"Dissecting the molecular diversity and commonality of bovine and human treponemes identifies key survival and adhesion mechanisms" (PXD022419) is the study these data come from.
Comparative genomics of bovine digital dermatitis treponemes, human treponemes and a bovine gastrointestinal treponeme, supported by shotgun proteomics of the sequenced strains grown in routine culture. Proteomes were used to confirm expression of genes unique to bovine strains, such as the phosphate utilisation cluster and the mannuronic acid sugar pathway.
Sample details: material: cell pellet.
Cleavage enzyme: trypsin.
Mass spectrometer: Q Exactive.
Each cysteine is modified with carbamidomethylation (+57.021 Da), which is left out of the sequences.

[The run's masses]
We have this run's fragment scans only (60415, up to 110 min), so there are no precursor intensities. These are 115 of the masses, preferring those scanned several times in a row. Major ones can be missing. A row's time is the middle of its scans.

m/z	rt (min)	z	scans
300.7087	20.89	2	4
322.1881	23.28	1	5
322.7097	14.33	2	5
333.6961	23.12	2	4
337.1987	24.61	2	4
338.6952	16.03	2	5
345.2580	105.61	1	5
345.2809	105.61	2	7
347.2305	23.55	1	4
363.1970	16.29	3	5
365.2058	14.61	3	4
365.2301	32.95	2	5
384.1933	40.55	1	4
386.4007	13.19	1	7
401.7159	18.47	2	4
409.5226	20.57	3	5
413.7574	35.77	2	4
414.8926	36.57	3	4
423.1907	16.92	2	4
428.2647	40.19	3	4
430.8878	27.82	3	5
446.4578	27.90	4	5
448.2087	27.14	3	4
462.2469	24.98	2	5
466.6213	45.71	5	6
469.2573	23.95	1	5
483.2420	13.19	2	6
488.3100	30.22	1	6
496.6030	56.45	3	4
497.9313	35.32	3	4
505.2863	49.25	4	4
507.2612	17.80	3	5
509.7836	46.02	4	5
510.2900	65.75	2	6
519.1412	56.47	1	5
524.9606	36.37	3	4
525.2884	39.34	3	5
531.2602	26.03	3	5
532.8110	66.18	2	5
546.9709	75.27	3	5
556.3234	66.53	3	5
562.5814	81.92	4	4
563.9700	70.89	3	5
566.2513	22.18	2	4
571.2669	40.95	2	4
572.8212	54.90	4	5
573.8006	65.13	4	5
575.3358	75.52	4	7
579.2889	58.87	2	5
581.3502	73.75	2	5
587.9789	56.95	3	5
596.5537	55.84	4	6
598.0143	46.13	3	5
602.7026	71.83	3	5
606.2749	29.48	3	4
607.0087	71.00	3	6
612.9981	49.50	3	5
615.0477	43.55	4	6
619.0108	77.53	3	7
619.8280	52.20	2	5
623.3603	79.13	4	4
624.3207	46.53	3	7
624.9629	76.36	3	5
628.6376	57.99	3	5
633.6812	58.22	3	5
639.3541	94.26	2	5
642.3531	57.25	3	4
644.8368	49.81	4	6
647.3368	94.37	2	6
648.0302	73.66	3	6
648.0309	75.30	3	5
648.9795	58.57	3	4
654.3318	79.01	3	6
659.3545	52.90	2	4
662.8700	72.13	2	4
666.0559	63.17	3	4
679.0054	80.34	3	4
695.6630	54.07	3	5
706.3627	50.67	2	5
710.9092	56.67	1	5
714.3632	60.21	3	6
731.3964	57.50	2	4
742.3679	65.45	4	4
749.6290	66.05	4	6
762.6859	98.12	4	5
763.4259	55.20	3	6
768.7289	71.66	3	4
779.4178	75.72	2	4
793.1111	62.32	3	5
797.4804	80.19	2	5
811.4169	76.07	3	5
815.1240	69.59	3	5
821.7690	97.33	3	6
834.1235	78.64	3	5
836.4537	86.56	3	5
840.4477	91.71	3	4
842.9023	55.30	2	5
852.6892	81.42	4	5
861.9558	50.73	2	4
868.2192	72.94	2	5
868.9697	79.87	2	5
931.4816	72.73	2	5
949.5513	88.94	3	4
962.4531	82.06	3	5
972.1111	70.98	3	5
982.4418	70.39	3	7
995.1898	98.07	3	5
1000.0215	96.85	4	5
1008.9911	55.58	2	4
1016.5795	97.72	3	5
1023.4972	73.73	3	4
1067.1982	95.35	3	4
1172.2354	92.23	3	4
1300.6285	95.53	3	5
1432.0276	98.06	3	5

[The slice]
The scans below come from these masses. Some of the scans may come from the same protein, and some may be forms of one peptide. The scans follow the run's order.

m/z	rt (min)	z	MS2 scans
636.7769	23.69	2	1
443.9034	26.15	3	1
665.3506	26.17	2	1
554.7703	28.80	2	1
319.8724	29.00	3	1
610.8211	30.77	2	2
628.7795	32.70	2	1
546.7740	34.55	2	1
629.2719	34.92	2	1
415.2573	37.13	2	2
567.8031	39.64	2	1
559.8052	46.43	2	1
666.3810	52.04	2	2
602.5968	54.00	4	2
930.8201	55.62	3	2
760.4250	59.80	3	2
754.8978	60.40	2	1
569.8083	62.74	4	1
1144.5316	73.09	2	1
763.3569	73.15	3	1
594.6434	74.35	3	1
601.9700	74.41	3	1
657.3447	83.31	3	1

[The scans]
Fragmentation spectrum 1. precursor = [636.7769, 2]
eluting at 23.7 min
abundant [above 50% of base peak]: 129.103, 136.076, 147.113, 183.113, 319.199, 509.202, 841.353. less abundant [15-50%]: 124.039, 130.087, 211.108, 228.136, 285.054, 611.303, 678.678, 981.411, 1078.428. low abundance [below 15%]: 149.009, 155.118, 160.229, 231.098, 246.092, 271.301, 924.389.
ID: LNGM[Oxidation]DDYETAK
Est. probability: 99%
Marked peaks: 147.113 -> y1, 319.199 -> y3, 611.303 -> y5, 841.353 -> y7, 228.136 -> b2, 129.103 -> y1-H2O, 130.087 -> y1-NH3, 924.389 -> y8-CH4SO, 981.411 -> y9-CH4SO, 211.108 -> b2-NH3, 231.098 -> internal ET, 136.076 -> imm. Y

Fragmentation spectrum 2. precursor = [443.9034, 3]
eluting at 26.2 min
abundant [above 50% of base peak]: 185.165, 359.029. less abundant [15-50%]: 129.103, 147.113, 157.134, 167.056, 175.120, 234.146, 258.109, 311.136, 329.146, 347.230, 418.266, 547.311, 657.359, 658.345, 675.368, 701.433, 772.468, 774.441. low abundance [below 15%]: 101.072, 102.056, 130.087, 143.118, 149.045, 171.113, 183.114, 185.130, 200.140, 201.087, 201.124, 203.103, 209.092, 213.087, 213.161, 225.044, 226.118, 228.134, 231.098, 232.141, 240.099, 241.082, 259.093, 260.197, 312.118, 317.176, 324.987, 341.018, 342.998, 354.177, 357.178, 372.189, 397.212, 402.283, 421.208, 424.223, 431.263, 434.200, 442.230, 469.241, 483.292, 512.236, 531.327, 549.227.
ID: NKEPLTEEEIK
Est. probability: 90%
Marked peaks: 147.113 -> y1, 260.197 -> y2, 372.189 -> b3, 469.241 -> b4, 129.103 -> y1-H2O, 130.087 -> y1-NH3, 226.118 -> b2-NH3, 354.177 -> b3-H2O, 102.056 -> imm. E
Likely also present: IAGLEVKR [z=2] - 175.120 -> y1, 185.130 -> b2, 402.283 -> y3, 531.327 -> y4, 701.433 -> y6, 772.468 -> y7

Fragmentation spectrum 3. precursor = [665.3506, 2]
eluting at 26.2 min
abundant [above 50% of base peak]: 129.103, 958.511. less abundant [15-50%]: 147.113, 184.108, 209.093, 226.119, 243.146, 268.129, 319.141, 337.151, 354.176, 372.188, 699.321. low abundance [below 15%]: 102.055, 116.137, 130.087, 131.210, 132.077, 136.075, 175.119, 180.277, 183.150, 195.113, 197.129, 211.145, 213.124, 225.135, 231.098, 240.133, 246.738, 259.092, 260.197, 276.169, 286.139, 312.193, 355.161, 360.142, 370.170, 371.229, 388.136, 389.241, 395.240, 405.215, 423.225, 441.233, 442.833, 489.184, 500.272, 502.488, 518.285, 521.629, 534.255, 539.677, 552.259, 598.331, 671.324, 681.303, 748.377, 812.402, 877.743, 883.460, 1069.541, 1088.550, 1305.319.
Same neutral mass as scan 2, in a different charge state and at about the same time. Shared peaks include that scan's b3, y1 and y2.
ID: NKEPLTEEEIK
Est. probability: 99%
Marked peaks: 147.113 -> y1, 260.197 -> y2, 389.241 -> y3, 518.285 -> y4, 748.377 -> y6, 958.511 -> y8, 243.146 -> b2, 372.188 -> b3, 129.103 -> y1-H2O, 130.087 -> y1-NH3, 371.229 -> y3-H2O, 500.272 -> y4-H2O, 1069.541 -> y9-H2O, 225.135 -> b2-H2O, 226.119 -> b2-NH3, 354.176 -> b3-H2O, 355.161 -> b3-NH3, 312.193 -> internal PLT, 360.142 -> internal TEE, 388.136 -> internal EEE, 441.233 -> internal EPLT, 489.184 -> internal TEEE, 699.321 -> internal PLTEEE, 102.055 -> imm. E

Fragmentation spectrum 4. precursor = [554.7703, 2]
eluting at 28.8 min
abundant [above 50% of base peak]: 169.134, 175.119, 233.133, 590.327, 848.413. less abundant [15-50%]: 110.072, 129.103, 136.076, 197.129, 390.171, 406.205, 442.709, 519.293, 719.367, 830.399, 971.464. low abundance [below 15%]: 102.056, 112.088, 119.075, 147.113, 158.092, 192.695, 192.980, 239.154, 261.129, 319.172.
ID: M[Oxidation]LEEAISSGR
Est. probability: 99%
Marked peaks: 175.119 -> y1, 319.172 -> y3, 406.205 -> y4, 519.293 -> y5, 590.327 -> y6, 719.367 -> y7, 848.413 -> y8, 261.129 -> b2, 390.171 -> b3, 158.092 -> y1-NH3, 830.399 -> y8-H2O, 197.129 -> b2-CH4SO, 233.133 -> a2, 102.056 -> imm. E, 112.088 -> imm. R-NH3

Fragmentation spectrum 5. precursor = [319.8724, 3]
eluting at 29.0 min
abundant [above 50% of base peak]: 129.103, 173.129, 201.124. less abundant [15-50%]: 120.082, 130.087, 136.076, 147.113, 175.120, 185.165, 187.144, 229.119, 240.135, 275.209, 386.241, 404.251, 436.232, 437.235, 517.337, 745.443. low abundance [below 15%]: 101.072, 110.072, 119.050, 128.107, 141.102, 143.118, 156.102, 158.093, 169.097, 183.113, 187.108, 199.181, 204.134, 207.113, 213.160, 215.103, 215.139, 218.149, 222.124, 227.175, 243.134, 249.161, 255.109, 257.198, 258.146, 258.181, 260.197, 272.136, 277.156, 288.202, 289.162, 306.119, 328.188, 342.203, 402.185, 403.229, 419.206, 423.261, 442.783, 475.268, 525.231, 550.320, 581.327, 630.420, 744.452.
ID: IVDIIEKK
Est. probability: 99%
Marked peaks: 147.113 -> y1, 275.209 -> y2, 404.251 -> y3, 517.337 -> y4, 630.420 -> y5, 745.443 -> y6, 213.160 -> b2, 328.188 -> b3, 129.103 -> y1-H2O, 130.087 -> y1-NH3, 257.198 -> y2-H2O, 258.181 -> y2-NH3, 386.241 -> y3-H2O, 423.261 -> b4-H2O, 185.165 -> a2, 342.203 -> internal DII

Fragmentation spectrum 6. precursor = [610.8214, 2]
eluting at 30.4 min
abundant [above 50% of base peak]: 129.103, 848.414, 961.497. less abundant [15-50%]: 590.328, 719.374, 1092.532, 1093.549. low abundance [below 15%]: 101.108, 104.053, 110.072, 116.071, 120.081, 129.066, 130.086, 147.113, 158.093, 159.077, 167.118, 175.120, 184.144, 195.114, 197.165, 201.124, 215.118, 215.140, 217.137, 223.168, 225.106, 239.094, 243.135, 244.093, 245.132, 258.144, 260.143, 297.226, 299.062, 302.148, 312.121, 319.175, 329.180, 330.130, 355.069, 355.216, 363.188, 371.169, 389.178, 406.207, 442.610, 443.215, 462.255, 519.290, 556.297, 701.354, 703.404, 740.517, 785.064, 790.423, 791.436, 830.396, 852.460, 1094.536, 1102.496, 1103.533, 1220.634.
Compared with scan 4, the neutral mass is about 112.10 Da heavier. The peaks in common include that scan's y1, y3, y4, y5, y6, y7 and y8.
ID: KMLEEAISSGR
Est. probability: 99%
Marked peaks: 175.120 -> y1, 319.175 -> y3, 406.207 -> y4, 519.290 -> y5, 590.328 -> y6, 719.374 -> y7, 848.414 -> y8, 961.497 -> y9, 1092.532 -> y10, 260.143 -> b2, 158.093 -> y1-NH3, 302.148 -> y3-NH3, 389.178 -> y4-NH3, 701.354 -> y7-H2O, 830.396 -> y8-H2O, 355.216 -> b3-H2O, 101.108 -> a1, 1220.634 -> parent, 201.124 -> internal IS, 215.140 -> internal LE-CO, 217.137 -> internal ML-CO, 243.135 -> internal LE, 245.132 -> internal ML, 312.121 -> internal EEA-H2O, 330.130 -> internal EEA, 443.215 -> internal LEEA, 104.053 -> imm. M
Likely also present: AGDDASGLAVSEK [z=2] - 129.066 -> b2, 147.113 -> y1, 244.093 -> b3, 363.188 -> y3, 462.255 -> y4, 703.404 -> y7

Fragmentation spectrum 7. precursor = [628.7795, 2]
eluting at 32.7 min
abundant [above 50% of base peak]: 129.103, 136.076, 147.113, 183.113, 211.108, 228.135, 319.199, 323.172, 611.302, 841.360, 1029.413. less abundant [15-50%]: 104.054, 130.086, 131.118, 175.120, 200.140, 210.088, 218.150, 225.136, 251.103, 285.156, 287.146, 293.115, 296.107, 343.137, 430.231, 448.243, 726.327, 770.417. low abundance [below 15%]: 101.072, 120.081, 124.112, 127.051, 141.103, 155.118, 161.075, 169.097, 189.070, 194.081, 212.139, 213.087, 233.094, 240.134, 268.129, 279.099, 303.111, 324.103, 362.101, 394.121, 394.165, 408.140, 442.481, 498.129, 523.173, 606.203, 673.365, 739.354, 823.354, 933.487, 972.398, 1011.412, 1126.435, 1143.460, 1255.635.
Against scan 1, the neutral mass is about 15.99 Da lighter. Recurring here: that scan's b2, y1, y3, y5 and y7.
ID: LNGMDDYETAK
Est. probability: 99%
Marked peaks: 147.113 -> y1, 218.150 -> y2, 319.199 -> y3, 448.243 -> y4, 611.302 -> y5, 726.327 -> y6, 841.360 -> y7, 972.398 -> y8, 1029.413 -> y9, 1143.460 -> y10, 228.135 -> b2, 285.156 -> b3, 129.103 -> y1-H2O, 130.086 -> y1-NH3, 430.231 -> y4-H2O, 823.354 -> y7-H2O, 1011.412 -> y9-H2O, 1126.435 -> y10-NH3, 211.108 -> b2-NH3, 268.129 -> b3-NH3, 200.140 -> a2, 161.075 -> internal GM-CO, 189.070 -> internal GM, 251.103 -> internal DY-CO, 279.099 -> internal DY, 293.115 -> internal YE, 303.111 -> internal NGM, 362.101 -> internal MDD, 408.140 -> internal DYE, 104.054 -> imm. M, 136.076 -> imm. Y

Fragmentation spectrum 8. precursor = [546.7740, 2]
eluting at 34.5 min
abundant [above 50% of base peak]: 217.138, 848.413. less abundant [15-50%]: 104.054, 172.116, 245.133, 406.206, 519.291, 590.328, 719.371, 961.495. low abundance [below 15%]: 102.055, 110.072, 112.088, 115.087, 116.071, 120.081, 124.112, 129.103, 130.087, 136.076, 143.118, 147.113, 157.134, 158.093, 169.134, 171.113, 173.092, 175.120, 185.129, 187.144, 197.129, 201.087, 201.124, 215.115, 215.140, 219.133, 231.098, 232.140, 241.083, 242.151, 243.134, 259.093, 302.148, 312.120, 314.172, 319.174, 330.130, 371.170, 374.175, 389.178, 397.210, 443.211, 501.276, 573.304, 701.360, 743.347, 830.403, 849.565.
Compared with scan 4, the neutral mass is about 15.99 Da lighter. Shared peaks include that scan's y1, y3, y4, y5, y6, y7 and y8. Moved by the same mass: scan 4's b2 to 245.133, b3 to 374.175.
ID: MLEEAISSGR
Est. probability: 99%
Marked peaks: 175.120 -> y1, 232.140 -> y2, 319.174 -> y3, 406.206 -> y4, 519.291 -> y5, 590.328 -> y6, 719.371 -> y7, 848.413 -> y8, 961.495 -> y9, 245.133 -> b2, 374.175 -> b3, 158.093 -> y1-NH3, 215.115 -> y2-NH3, 302.148 -> y3-NH3, 389.178 -> y4-NH3, 501.276 -> y5-H2O, 573.304 -> y6-NH3, 701.360 -> y7-H2O, 830.403 -> y8-H2O, 217.138 -> a2, 157.134 -> internal AI-CO, 173.092 -> internal EA-CO, 185.129 -> internal AI, 201.087 -> internal EA, 201.124 -> internal IS, 215.140 -> internal LE-CO, 231.098 -> internal EE-CO, 241.083 -> internal EE-H2O, 243.134 -> internal LE, 259.093 -> internal EE, 312.120 -> internal EEA-H2O, 314.172 -> internal EAI, 330.130 -> internal EEA, 102.055 -> imm. E, 104.054 -> imm. M, 112.088 -> imm. R-NH3

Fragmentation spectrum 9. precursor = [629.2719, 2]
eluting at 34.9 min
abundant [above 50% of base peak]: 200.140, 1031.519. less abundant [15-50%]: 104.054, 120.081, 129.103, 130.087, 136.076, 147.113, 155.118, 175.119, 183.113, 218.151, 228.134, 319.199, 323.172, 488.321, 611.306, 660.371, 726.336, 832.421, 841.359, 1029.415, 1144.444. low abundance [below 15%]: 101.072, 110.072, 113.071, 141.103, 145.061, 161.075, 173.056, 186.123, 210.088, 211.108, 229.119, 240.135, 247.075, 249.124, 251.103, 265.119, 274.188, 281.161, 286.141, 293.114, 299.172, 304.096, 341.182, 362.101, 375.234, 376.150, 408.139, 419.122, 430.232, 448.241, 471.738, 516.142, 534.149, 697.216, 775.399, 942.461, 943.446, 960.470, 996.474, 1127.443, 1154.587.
Against scan 7, this peptide measures about 0.98 Da heavier. Recurring here: that scan's y1, y2, y3, y4, y5, y6, y7 and y9. Moved by the same mass: that scan's b2 to 229.119, b3 to 286.141, y10 to 1144.444.
ID: LN[Deamidated]GMDDYETAK
Est. probability: 99%
Marked peaks: 147.113 -> y1, 218.151 -> y2, 319.199 -> y3, 448.241 -> y4, 611.306 -> y5, 726.336 -> y6, 841.359 -> y7, 1029.415 -> y9, 1144.444 -> y10, 229.119 -> b2, 286.141 -> b3, 129.103 -> y1-H2O, 130.087 -> y1-NH3, 200.140 -> y2-H2O, 430.232 -> y4-H2O, 211.108 -> b2-H2O, 304.096 -> internal N[Deamidated]GM, 362.101 -> internal MDD, 408.139 -> internal DYE, 419.122 -> internal N[Deamidated]GMD, 104.054 -> imm. M, 136.076 -> imm. Y

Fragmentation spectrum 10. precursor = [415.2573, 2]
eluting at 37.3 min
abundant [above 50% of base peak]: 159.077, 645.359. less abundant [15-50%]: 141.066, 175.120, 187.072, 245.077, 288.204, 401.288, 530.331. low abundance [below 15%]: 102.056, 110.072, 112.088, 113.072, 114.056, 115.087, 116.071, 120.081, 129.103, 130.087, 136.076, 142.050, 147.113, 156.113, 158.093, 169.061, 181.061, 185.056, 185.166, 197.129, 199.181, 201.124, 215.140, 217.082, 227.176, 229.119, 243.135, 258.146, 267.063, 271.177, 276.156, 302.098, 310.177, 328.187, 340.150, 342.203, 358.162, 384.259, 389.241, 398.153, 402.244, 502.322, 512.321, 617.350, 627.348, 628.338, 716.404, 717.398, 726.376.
Relative to scan 5, this peptide measures about 128.10 Da lighter. Recurring here: that scan's b3 and y1. Moved by the same mass: that scan's y3 to 276.156 (y2 here), y4 to 389.241 (y3 here), y5 to 502.322 (y4 here), y6 to 617.350 (y5 here).
ID: IVDIIEK
Est. probability: 90%
Marked peaks: 147.113 -> y1, 276.156 -> y2, 389.241 -> y3, 502.322 -> y4, 617.350 -> y5, 328.187 -> b3, 129.103 -> y1-H2O, 130.087 -> y1-NH3, 258.146 -> y2-H2O, 310.177 -> b3-H2O, 185.166 -> a2, 102.056 -> imm. E
Likely also present: DADELLR [z=2] - 175.120 -> y1, 187.072 -> b2, 288.204 -> y2, 302.098 -> b3, 401.288 -> y3, 530.331 -> y4, 645.359 -> y5

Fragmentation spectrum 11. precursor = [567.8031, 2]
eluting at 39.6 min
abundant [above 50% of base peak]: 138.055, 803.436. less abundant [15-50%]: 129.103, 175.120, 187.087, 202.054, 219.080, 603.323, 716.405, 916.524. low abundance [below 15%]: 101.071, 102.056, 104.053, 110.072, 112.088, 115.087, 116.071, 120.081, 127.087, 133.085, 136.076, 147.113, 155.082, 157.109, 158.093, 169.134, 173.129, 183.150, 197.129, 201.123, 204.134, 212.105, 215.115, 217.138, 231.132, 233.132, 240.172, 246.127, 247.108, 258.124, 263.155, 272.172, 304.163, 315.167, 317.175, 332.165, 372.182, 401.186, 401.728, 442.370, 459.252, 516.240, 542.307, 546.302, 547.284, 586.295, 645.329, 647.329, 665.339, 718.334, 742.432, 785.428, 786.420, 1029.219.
ID: AM[Oxidation]ISIGNSLGR
Est. probability: 99%
Marked peaks: 175.120 -> y1, 546.302 -> y5, 603.323 -> y6, 716.405 -> y7, 803.436 -> y8, 916.524 -> y9, 219.080 -> b2, 332.165 -> b3, 157.109 -> y1-H2O, 158.093 -> y1-NH3, 215.115 -> y2-NH3, 586.295 -> y6-NH3, 785.428 -> y8-H2O, 786.420 -> y8-NH3, 155.082 -> b2-CH4SO, 401.186 -> b4-H2O, 315.167 -> internal NSL, 104.053 -> imm. M, 112.088 -> imm. R-NH3

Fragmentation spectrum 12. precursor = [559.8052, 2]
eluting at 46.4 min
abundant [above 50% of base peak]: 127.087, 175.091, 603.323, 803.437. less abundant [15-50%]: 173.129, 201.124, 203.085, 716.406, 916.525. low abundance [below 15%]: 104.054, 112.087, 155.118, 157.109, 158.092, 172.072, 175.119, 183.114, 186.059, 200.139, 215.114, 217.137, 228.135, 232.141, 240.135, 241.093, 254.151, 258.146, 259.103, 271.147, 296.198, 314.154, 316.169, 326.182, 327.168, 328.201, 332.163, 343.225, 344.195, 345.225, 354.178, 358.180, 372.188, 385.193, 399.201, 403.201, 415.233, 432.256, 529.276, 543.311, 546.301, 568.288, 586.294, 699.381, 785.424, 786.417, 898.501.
Compared with scan 11, the neutral mass is about 16.00 Da lighter. Shared peaks include that scan's y1, y5, y6, y7, y8 and y9. Shifted by that mass: that scan's b2 to 203.085, b3 to 316.169.
ID: AMISIGNSLGR
Est. probability: 99%
Marked peaks: 175.119 -> y1, 232.141 -> y2, 345.225 -> y3, 432.256 -> y4, 546.301 -> y5, 603.323 -> y6, 716.406 -> y7, 803.437 -> y8, 916.525 -> y9, 203.085 -> b2, 316.169 -> b3, 403.201 -> b4, 157.109 -> y1-H2O, 158.092 -> y1-NH3, 215.114 -> y2-NH3, 328.201 -> y3-NH3, 415.233 -> y4-NH3, 529.276 -> y5-NH3, 586.294 -> y6-NH3, 699.381 -> y7-NH3, 785.424 -> y8-H2O, 786.417 -> y8-NH3, 385.193 -> b4-H2O, 175.091 -> a2, 172.072 -> internal GN, 173.129 -> internal IS-CO, 183.114 -> internal IS-H2O, 201.124 -> internal IS, 240.135 -> internal SIG-H2O, 241.093 -> internal GNS-H2O, 258.146 -> internal SIG, 259.103 -> internal GNS, 314.154 -> internal MIS-H2O, 332.163 -> internal MIS, 372.188 -> internal SIGN, 104.054 -> imm. M, 112.087 -> imm. R-NH3

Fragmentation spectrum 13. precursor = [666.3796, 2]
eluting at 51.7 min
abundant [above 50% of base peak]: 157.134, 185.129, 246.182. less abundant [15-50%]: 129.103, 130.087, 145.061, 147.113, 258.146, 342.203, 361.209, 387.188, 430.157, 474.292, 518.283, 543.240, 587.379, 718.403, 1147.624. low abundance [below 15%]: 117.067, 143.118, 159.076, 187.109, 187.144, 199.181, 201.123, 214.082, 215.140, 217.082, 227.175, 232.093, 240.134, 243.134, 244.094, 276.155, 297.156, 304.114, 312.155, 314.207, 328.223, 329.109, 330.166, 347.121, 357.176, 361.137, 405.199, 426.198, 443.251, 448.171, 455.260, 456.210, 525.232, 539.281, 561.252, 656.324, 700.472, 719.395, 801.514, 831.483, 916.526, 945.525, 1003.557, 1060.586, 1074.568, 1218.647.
ID: LASGSDTILLDVK
Est. probability: 99%
Marked peaks: 147.113 -> y1, 246.182 -> y2, 361.209 -> y3, 474.292 -> y4, 587.379 -> y5, 700.472 -> y6, 801.514 -> y7, 916.526 -> y8, 1003.557 -> y9, 1060.586 -> y10, 1147.624 -> y11, 1218.647 -> y12, 185.129 -> b2, 129.103 -> y1-H2O, 130.087 -> y1-NH3, 157.134 -> a2, 159.076 -> internal AS, 187.144 -> internal TI-CO, 199.181 -> internal IL-CO, 214.082 -> internal SGS-H2O, 215.140 -> internal TI, 217.082 -> internal DT, 227.175 -> internal IL, 232.093 -> internal SGS, 304.114 -> internal SDT, 312.155 -> internal DTI-H2O, 328.223 -> internal TIL, 330.166 -> internal DTI, 342.203 -> internal LLD, 347.121 -> internal SGSD, 361.137 -> internal GSDT, 443.251 -> internal DTIL
Likely also present: SGIENLSLIEEK [z=2] - 145.061 -> b2, 258.146 -> b3, 276.155 -> y2, 387.188 -> b4, 405.199 -> y3, 518.283 -> y4, 718.403 -> y6, 831.483 -> y7, 945.525 -> y8, 1074.568 -> y9

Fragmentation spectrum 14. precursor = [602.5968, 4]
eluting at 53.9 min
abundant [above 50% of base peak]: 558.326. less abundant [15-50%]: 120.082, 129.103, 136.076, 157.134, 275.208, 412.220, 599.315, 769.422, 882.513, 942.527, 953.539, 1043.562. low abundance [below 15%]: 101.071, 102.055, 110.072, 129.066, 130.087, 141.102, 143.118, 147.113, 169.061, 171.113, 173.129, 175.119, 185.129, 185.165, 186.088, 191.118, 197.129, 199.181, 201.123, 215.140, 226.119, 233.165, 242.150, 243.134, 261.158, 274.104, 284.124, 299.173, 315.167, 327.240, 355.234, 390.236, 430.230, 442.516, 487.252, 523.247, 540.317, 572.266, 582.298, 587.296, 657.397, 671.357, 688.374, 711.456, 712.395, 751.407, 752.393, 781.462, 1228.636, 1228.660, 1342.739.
ID: KQVNEIGIAIIGQTGDLVPADKK
Est. probability: 99%
Marked peaks: 147.113 -> y1, 275.208 -> y2, 390.236 -> y3, 558.326 -> y5, 657.397 -> y6, 942.527 -> y9, 1043.562 -> y10, 1228.660 -> y12, 599.315 -> b5, 712.395 -> b6, 769.422 -> b7, 882.513 -> b8, 953.539 -> b9, 129.103 -> y1-H2O, 130.087 -> y1-NH3, 540.317 -> y5-H2O, 582.298 -> b5-NH3, 751.407 -> b7-H2O, 752.393 -> b7-NH3, 143.118 -> internal IG-CO, 157.134 -> internal IA-CO, 171.113 -> internal IG, 185.129 -> internal IA, 186.088 -> internal GQ, 197.129 -> internal VP, 215.140 -> internal EI-CO, 242.150 -> internal GIA, 243.134 -> internal EI, 274.104 -> internal TGD, 284.124 -> internal PAD, 299.173 -> internal IGQ, 315.167 -> internal ADK, 355.234 -> internal IGIA, 412.220 -> internal PADK, 101.071 -> imm. Q, 102.055 -> imm. E

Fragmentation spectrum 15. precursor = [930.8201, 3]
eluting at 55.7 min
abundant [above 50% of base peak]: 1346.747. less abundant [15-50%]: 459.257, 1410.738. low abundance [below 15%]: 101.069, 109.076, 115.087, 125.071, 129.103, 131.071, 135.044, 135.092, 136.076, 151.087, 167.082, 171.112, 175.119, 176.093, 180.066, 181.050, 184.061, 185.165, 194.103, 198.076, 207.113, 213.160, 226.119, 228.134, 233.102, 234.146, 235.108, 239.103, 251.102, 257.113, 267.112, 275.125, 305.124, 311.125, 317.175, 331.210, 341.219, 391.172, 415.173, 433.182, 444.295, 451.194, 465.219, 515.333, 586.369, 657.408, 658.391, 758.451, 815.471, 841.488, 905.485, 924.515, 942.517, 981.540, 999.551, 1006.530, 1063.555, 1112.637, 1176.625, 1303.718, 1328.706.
ID: LVQMVDYQGGNVEQIKDTSLLPQSK
Est. probability: 60%
Could also be: another sequence or form - 40%
Marked peaks: 234.146 -> y2, 459.257 -> y4, 213.160 -> b2, 341.219 -> b3, 129.103 -> y1-H2O, 185.165 -> a2, 101.069 -> imm. Q, 136.076 -> imm. Y

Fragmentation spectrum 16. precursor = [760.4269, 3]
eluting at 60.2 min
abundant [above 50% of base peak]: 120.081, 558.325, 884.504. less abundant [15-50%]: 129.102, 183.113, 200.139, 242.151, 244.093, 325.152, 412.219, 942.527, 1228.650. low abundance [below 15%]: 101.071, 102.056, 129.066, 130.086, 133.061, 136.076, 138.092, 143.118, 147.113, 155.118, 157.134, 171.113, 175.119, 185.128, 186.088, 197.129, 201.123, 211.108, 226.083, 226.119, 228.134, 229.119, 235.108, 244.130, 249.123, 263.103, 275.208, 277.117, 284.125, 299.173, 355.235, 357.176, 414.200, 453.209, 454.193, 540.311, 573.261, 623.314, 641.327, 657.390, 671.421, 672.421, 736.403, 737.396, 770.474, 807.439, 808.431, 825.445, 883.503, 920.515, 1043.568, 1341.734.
Compared with scan 14, the neutral mass is about 128.10 Da lighter. Recurring here: scan 14's y1, y2, y5, y6, y9, y10 and y12. Moved by the same mass: that scan's b7 to 641.327 (b6 here), b9 to 825.445 (b8 here).
ID: QVNEIGIAIIGQTGDLVPADKK
Est. probability: 99%
Marked peaks: 147.113 -> y1, 275.208 -> y2, 558.325 -> y5, 657.390 -> y6, 770.474 -> y7, 942.527 -> y9, 1043.568 -> y10, 1228.650 -> y12, 1341.734 -> y13, 228.134 -> b2, 641.327 -> b6, 825.445 -> b8, 129.102 -> y1-H2O, 130.086 -> y1-NH3, 540.311 -> y5-H2O, 211.108 -> b2-NH3, 325.152 -> b3-NH3, 453.209 -> b4-H2O, 454.193 -> b4-NH3, 623.314 -> b6-H2O, 736.403 -> b7-H2O, 807.439 -> b8-H2O, 808.431 -> b8-NH3, 920.515 -> b9-H2O, 101.071 -> a1, 200.139 -> a2, 143.118 -> internal IG-CO, 157.134 -> internal IA-CO, 171.113 -> internal IG, 185.128 -> internal IA, 186.088 -> internal GQ, 197.129 -> internal VP, 201.123 -> internal DL-CO, 226.083 -> internal NE-H2O, 229.119 -> internal DL, 242.151 -> internal GIA, 244.093 -> internal NE, 244.130 -> internal DK, 284.125 -> internal PAD, 299.173 -> internal IGQ, 355.235 -> internal IGIA, 357.176 -> internal NEI, 412.219 -> internal PADK, 414.200 -> internal NEIG, 102.056 -> imm. E

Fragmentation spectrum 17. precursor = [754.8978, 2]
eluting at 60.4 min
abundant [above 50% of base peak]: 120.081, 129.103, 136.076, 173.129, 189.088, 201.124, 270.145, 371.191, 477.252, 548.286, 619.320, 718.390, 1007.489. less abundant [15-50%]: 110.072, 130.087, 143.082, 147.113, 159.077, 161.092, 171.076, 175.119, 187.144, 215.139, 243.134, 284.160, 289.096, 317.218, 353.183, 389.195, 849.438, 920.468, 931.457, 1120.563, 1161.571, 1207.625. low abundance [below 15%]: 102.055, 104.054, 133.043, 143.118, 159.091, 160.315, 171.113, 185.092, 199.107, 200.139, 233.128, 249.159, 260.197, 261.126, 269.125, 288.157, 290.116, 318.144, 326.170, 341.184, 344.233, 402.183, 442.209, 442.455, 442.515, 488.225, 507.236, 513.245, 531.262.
ID: TSISLSAMVAACGLK
Est. probability: 99%
Marked peaks: 147.113 -> y1, 260.197 -> y2, 317.218 -> y3, 477.252 -> y4, 548.286 -> y5, 619.320 -> y6, 718.390 -> y7, 849.438 -> y8, 920.468 -> y9, 1007.489 -> y10, 1207.625 -> y12, 189.088 -> b2, 129.103 -> y1-H2O, 130.087 -> y1-NH3, 531.262 -> y5-NH3, 171.076 -> b2-H2O, 284.160 -> b3-H2O, 371.191 -> b4-H2O, 161.092 -> a2, 143.082 -> internal AA, 143.118 -> internal VA-CO, 159.077 -> internal SA, 171.113 -> internal VA, 173.129 -> internal SI-CO, 201.124 -> internal SI, 270.145 -> internal SIS-H2O, 288.157 -> internal SIS, 289.096 -> internal ACG, 290.116 -> internal SAM, 402.183 -> internal VAAC, 104.054 -> imm. M, 133.043 -> imm. C(cam)

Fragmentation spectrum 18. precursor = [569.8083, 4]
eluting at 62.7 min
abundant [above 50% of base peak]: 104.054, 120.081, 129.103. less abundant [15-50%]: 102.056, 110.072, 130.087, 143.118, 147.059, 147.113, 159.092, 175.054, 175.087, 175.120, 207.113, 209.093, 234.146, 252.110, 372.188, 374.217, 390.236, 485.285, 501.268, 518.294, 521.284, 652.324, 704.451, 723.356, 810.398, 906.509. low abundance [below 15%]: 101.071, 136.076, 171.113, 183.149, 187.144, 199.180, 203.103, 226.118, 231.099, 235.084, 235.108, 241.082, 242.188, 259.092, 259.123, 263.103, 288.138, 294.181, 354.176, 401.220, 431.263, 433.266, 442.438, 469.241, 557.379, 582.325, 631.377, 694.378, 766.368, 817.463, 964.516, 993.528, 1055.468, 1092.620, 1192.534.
ID: NKEPLTEEEIKFWIQGVSK at M+1
Est. probability: 99%
Marked peaks: 147.113 -> y1, 234.146 -> y2, 390.236 -> y4, 518.294 -> y5, 631.377 -> y6, 817.463 -> y7, 964.516 -> y8, 1092.620 -> y9, 372.188 -> b3, 469.241 -> b4, 582.325 -> b5, 129.103 -> y1-H2O, 130.087 -> y1-NH3, 501.268 -> y5-NH3, 226.118 -> b2-NH3, 354.176 -> b3-H2O, 101.071 -> imm. Q, 102.056 -> imm. E, 120.081 -> imm. F, 159.092 -> imm. W

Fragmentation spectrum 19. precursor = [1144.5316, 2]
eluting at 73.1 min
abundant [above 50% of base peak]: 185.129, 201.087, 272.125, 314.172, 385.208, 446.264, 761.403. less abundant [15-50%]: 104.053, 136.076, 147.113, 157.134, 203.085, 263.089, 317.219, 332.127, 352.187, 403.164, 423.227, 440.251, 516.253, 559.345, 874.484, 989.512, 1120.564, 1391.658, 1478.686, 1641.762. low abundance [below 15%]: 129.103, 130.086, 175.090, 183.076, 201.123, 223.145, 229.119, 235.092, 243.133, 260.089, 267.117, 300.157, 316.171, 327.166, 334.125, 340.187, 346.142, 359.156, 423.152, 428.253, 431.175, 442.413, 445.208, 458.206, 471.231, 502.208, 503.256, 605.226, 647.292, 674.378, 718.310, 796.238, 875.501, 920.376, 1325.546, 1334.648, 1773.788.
ID: LAEAMMYSGDVMDLSDIEGIK
Est. probability: 99%
Marked peaks: 147.113 -> y1, 317.219 -> y3, 446.264 -> y4, 559.345 -> y5, 674.378 -> y6, 761.403 -> y7, 874.484 -> y8, 989.512 -> y9, 1120.564 -> y10, 1334.648 -> y12, 1391.658 -> y13, 1478.686 -> y14, 1641.762 -> y15, 185.129 -> b2, 314.172 -> b3, 385.208 -> b4, 516.253 -> b5, 647.292 -> b6, 129.103 -> y1-H2O, 130.086 -> y1-NH3, 428.253 -> y4-H2O, 157.134 -> a2, 175.090 -> internal AM-CO, 183.076 -> internal AE-H2O, 201.087 -> internal AE, 201.123 -> internal LS, 203.085 -> internal AM, 229.119 -> internal DL, 235.092 -> internal MM-CO, 243.133 -> internal IE, 260.089 -> internal SGD, 263.089 -> internal MM, 272.125 -> internal AEA, 300.157 -> internal IEG, 332.127 -> internal EAM, 334.125 -> internal AMM, 346.142 -> internal DVM, 359.156 -> internal SGDV, 403.164 -> internal AEAM, 423.152 -> internal YSGD, 431.175 -> internal DLSD, 104.053 -> imm. M, 136.076 -> imm. Y

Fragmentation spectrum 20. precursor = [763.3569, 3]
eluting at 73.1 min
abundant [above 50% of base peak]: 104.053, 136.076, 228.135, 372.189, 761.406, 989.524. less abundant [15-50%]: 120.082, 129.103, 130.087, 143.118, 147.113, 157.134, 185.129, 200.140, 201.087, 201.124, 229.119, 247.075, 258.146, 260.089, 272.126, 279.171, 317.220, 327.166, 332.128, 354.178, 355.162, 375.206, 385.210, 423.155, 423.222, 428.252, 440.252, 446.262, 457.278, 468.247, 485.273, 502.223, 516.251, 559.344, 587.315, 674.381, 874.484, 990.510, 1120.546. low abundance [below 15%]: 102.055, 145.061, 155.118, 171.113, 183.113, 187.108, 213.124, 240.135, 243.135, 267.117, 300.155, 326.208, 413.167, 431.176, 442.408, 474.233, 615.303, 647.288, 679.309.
The same neutral mass as scan 19, at another charge and at about the same time. Shared peaks include that scan's y3, y4, y5, y6, y7, y8, y9 and y10.
ID: LAEAMMYSGDVMDLSDIEGIK
Est. probability: 99%
Marked peaks: 147.113 -> y1, 317.220 -> y3, 446.262 -> y4, 559.344 -> y5, 674.381 -> y6, 761.406 -> y7, 874.484 -> y8, 989.524 -> y9, 1120.546 -> y10, 185.129 -> b2, 385.210 -> b4, 516.251 -> b5, 647.288 -> b6, 129.103 -> y1-H2O, 130.087 -> y1-NH3, 428.252 -> y4-H2O, 157.134 -> a2, 143.118 -> internal GI-CO, 145.061 -> internal SG, 171.113 -> internal GI, 183.113 -> internal LS-H2O, 201.087 -> internal AE, 201.124 -> internal LS, 229.119 -> internal DL, 243.135 -> internal IE, 247.075 -> internal MD, 260.089 -> internal SGD, 272.126 -> internal AEA, 300.155 -> internal IEG, 332.128 -> internal EAM, 423.155 -> internal YSGD, 431.176 -> internal DLSD, 102.055 -> imm. E, 104.053 -> imm. M, 136.076 -> imm. Y

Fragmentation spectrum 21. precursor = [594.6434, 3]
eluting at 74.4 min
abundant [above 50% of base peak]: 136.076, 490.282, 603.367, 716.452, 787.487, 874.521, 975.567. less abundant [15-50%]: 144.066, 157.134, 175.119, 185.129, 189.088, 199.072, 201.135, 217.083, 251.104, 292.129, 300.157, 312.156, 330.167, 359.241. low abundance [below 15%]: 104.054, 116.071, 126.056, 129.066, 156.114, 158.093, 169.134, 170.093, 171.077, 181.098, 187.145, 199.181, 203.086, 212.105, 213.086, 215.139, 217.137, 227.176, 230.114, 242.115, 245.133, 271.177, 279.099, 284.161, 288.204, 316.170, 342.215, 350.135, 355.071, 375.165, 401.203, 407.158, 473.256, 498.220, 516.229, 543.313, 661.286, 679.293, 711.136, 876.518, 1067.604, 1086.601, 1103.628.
ID: DTIADYQTSALLMAIR
Est. probability: 99%
Marked peaks: 175.119 -> y1, 288.204 -> y2, 359.241 -> y3, 490.282 -> y4, 603.367 -> y5, 716.452 -> y6, 787.487 -> y7, 874.521 -> y8, 975.567 -> y9, 1103.628 -> y10, 217.083 -> b2, 330.167 -> b3, 401.203 -> b4, 516.229 -> b5, 679.293 -> b6, 158.093 -> y1-NH3, 271.177 -> y2-NH3, 342.215 -> y3-NH3, 473.256 -> y4-NH3, 1086.601 -> y10-NH3, 543.313 -> y10-H2O++, 199.072 -> b2-H2O, 312.156 -> b3-H2O, 498.220 -> b5-H2O, 661.286 -> b6-H2O, 189.088 -> a2, 157.134 -> internal IA-CO, 185.129 -> internal IA, 187.145 -> internal TI-CO, 199.181 -> internal LL-CO, 203.086 -> internal MA, 212.105 -> internal QT-H2O, 215.139 -> internal TI, 217.137 -> internal LM-CO, 227.176 -> internal LL, 230.114 -> internal QT, 245.133 -> internal LM, 251.104 -> internal DY-CO, 279.099 -> internal DY, 292.129 -> internal YQ, 300.157 -> internal IAD, 316.170 -> internal LMA, 350.135 -> internal ADY, 407.158 -> internal DYQ, 104.054 -> imm. M, 136.076 -> imm. Y

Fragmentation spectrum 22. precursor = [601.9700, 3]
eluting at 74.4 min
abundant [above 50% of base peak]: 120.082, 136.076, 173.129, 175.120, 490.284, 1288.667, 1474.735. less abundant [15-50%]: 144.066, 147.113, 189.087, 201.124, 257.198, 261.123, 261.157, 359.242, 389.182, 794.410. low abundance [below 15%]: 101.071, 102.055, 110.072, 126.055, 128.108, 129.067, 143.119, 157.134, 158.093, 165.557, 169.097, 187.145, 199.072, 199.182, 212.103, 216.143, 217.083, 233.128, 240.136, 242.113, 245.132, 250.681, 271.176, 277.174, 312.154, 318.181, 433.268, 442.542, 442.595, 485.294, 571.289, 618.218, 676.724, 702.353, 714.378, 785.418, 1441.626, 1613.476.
ID: DTIADYQTSALLMAIR and a sodium ion in place of a proton (+21.982 Da), position not fixed by the fragments
Est. probability: 40%
Could also be: another sequence or form - 60%
Marked peaks: 175.120 -> y1, 359.242 -> y3, 490.284 -> y4, 702.353 -> y12++, 1474.735 -> y13, 794.410 -> y14++, 217.083 -> b2, 158.093 -> y1-NH3, 271.176 -> y2-NH3, 785.418 -> y14-H2O++, 199.072 -> b2-H2O, 312.154 -> b3-H2O, 189.087 -> a2, 101.071 -> imm. Q, 136.076 -> imm. Y

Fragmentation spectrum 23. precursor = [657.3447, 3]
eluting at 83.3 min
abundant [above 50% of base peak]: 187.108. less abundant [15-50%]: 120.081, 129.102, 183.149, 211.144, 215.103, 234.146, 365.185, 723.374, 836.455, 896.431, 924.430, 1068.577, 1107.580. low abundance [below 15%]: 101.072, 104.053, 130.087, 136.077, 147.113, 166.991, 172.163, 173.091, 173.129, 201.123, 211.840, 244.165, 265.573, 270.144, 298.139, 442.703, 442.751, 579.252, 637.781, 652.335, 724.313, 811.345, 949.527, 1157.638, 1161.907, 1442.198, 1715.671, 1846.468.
ID: DVTATVDSIPLIASSIMSK + a sodium ion in place of a proton (+21.982 Da) (site open)
Est. probability: 90%
Marked peaks: 147.113 -> y1, 234.146 -> y2, 365.185 -> y3, 652.335 -> y6, 723.374 -> y7, 836.455 -> y8, 215.103 -> b2, 724.313 -> b7, 811.345 -> b8, 924.430 -> b9, 129.102 -> y1-H2O, 130.087 -> y1-NH3, 298.139 -> b3-H2O, 187.108 -> a2, 896.431 -> a9, 173.091 -> internal TA, 173.129 -> internal VT-CO, 183.149 -> internal IP-CO, 201.123 -> internal VT, 211.144 -> internal IP, 104.053 -> imm. M

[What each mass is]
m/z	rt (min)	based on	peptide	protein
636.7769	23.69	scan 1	LNGM[Oxidation]DDYETAK	thymidine phosphorylase (A0AAE6IV10)
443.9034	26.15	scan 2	NKEPLTEEEIK	thymidine phosphorylase (A0AAE6IV10)
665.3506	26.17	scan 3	NKEPLTEEEIK	thymidine phosphorylase (A0AAE6IV10)
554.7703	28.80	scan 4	M[Oxidation]LEEAISSGR	thymidine phosphorylase (A0AAE6IV10)
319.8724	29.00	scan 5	IVDIIEKK	thymidine phosphorylase (A0AAE6IV10)
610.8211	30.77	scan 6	KMLEEAISSGR	thymidine phosphorylase (A0AAE6IV10)
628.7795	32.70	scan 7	LNGMDDYETAK	thymidine phosphorylase (A0AAE6IV10)
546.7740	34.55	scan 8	MLEEAISSGR	thymidine phosphorylase (A0AAE6IV10)
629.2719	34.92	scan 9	LN[Deamidated]GMDDYETAK	thymidine phosphorylase (A0AAE6IV10)
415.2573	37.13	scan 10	IVDIIEK	thymidine phosphorylase (A0AAE6IV10)
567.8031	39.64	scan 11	AM[Oxidation]ISIGNSLGR	thymidine phosphorylase (A0AAE6IV10)
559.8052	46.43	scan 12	AMISIGNSLGR	thymidine phosphorylase (A0AAE6IV10)
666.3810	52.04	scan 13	LASGSDTILLDVK	thymidine phosphorylase (A0AAE6IV10)
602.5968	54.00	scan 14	KQVNEIGIAIIGQTGDLVPADKK	thymidine phosphorylase (A0AAE6IV10)
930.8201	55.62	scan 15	LVQMVDYQGGNVEQIKDTSLLPQSK (uncertain)	thymidine phosphorylase (A0AAE6IV10), if the peptide is right
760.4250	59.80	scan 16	QVNEIGIAIIGQTGDLVPADKK	thymidine phosphorylase (A0AAE6IV10)
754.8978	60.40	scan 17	TSISLSAMVAACGLK	thymidine phosphorylase (A0AAE6IV10)
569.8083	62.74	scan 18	NKEPLTEEEIKFWIQGVSK at M+1	thymidine phosphorylase (A0AAE6IV10)
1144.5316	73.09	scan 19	LAEAMMYSGDVMDLSDIEGIK	thymidine phosphorylase (A0AAE6IV10)
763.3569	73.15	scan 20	LAEAMMYSGDVMDLSDIEGIK	thymidine phosphorylase (A0AAE6IV10)
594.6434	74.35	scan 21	DTIADYQTSALLMAIR	thymidine phosphorylase (A0AAE6IV10)
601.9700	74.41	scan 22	DTIADYQTSALLMAIR + a sodium ion in place of a proton (+21.982 Da) (site open) (only a guess)	thymidine phosphorylase (A0AAE6IV10), if the peptide is right
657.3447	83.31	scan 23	DVTATVDSIPLIASSIMSK and a sodium ion in place of a proton (+21.982 Da), position not fixed by the fragments	thymidine phosphorylase (A0AAE6IV10)

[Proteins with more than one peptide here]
- Scans 1, 2, 3, 4, 5, 6, 7, 8, 9, 10, 11, 12, 13, 14, 16, 17, 18, 19, 20, 21 and 23: 15 peptides of thymidine phosphorylase (FUT82_12420, A0AAE6IV10, Treponema phagedenis). These scans cover residues 3-10, 12-78, 91-105, 141-163, 169-187, 189-201, 220-230 and 294-304 of its 433 residues. Scans 15 and 22 may belong here too.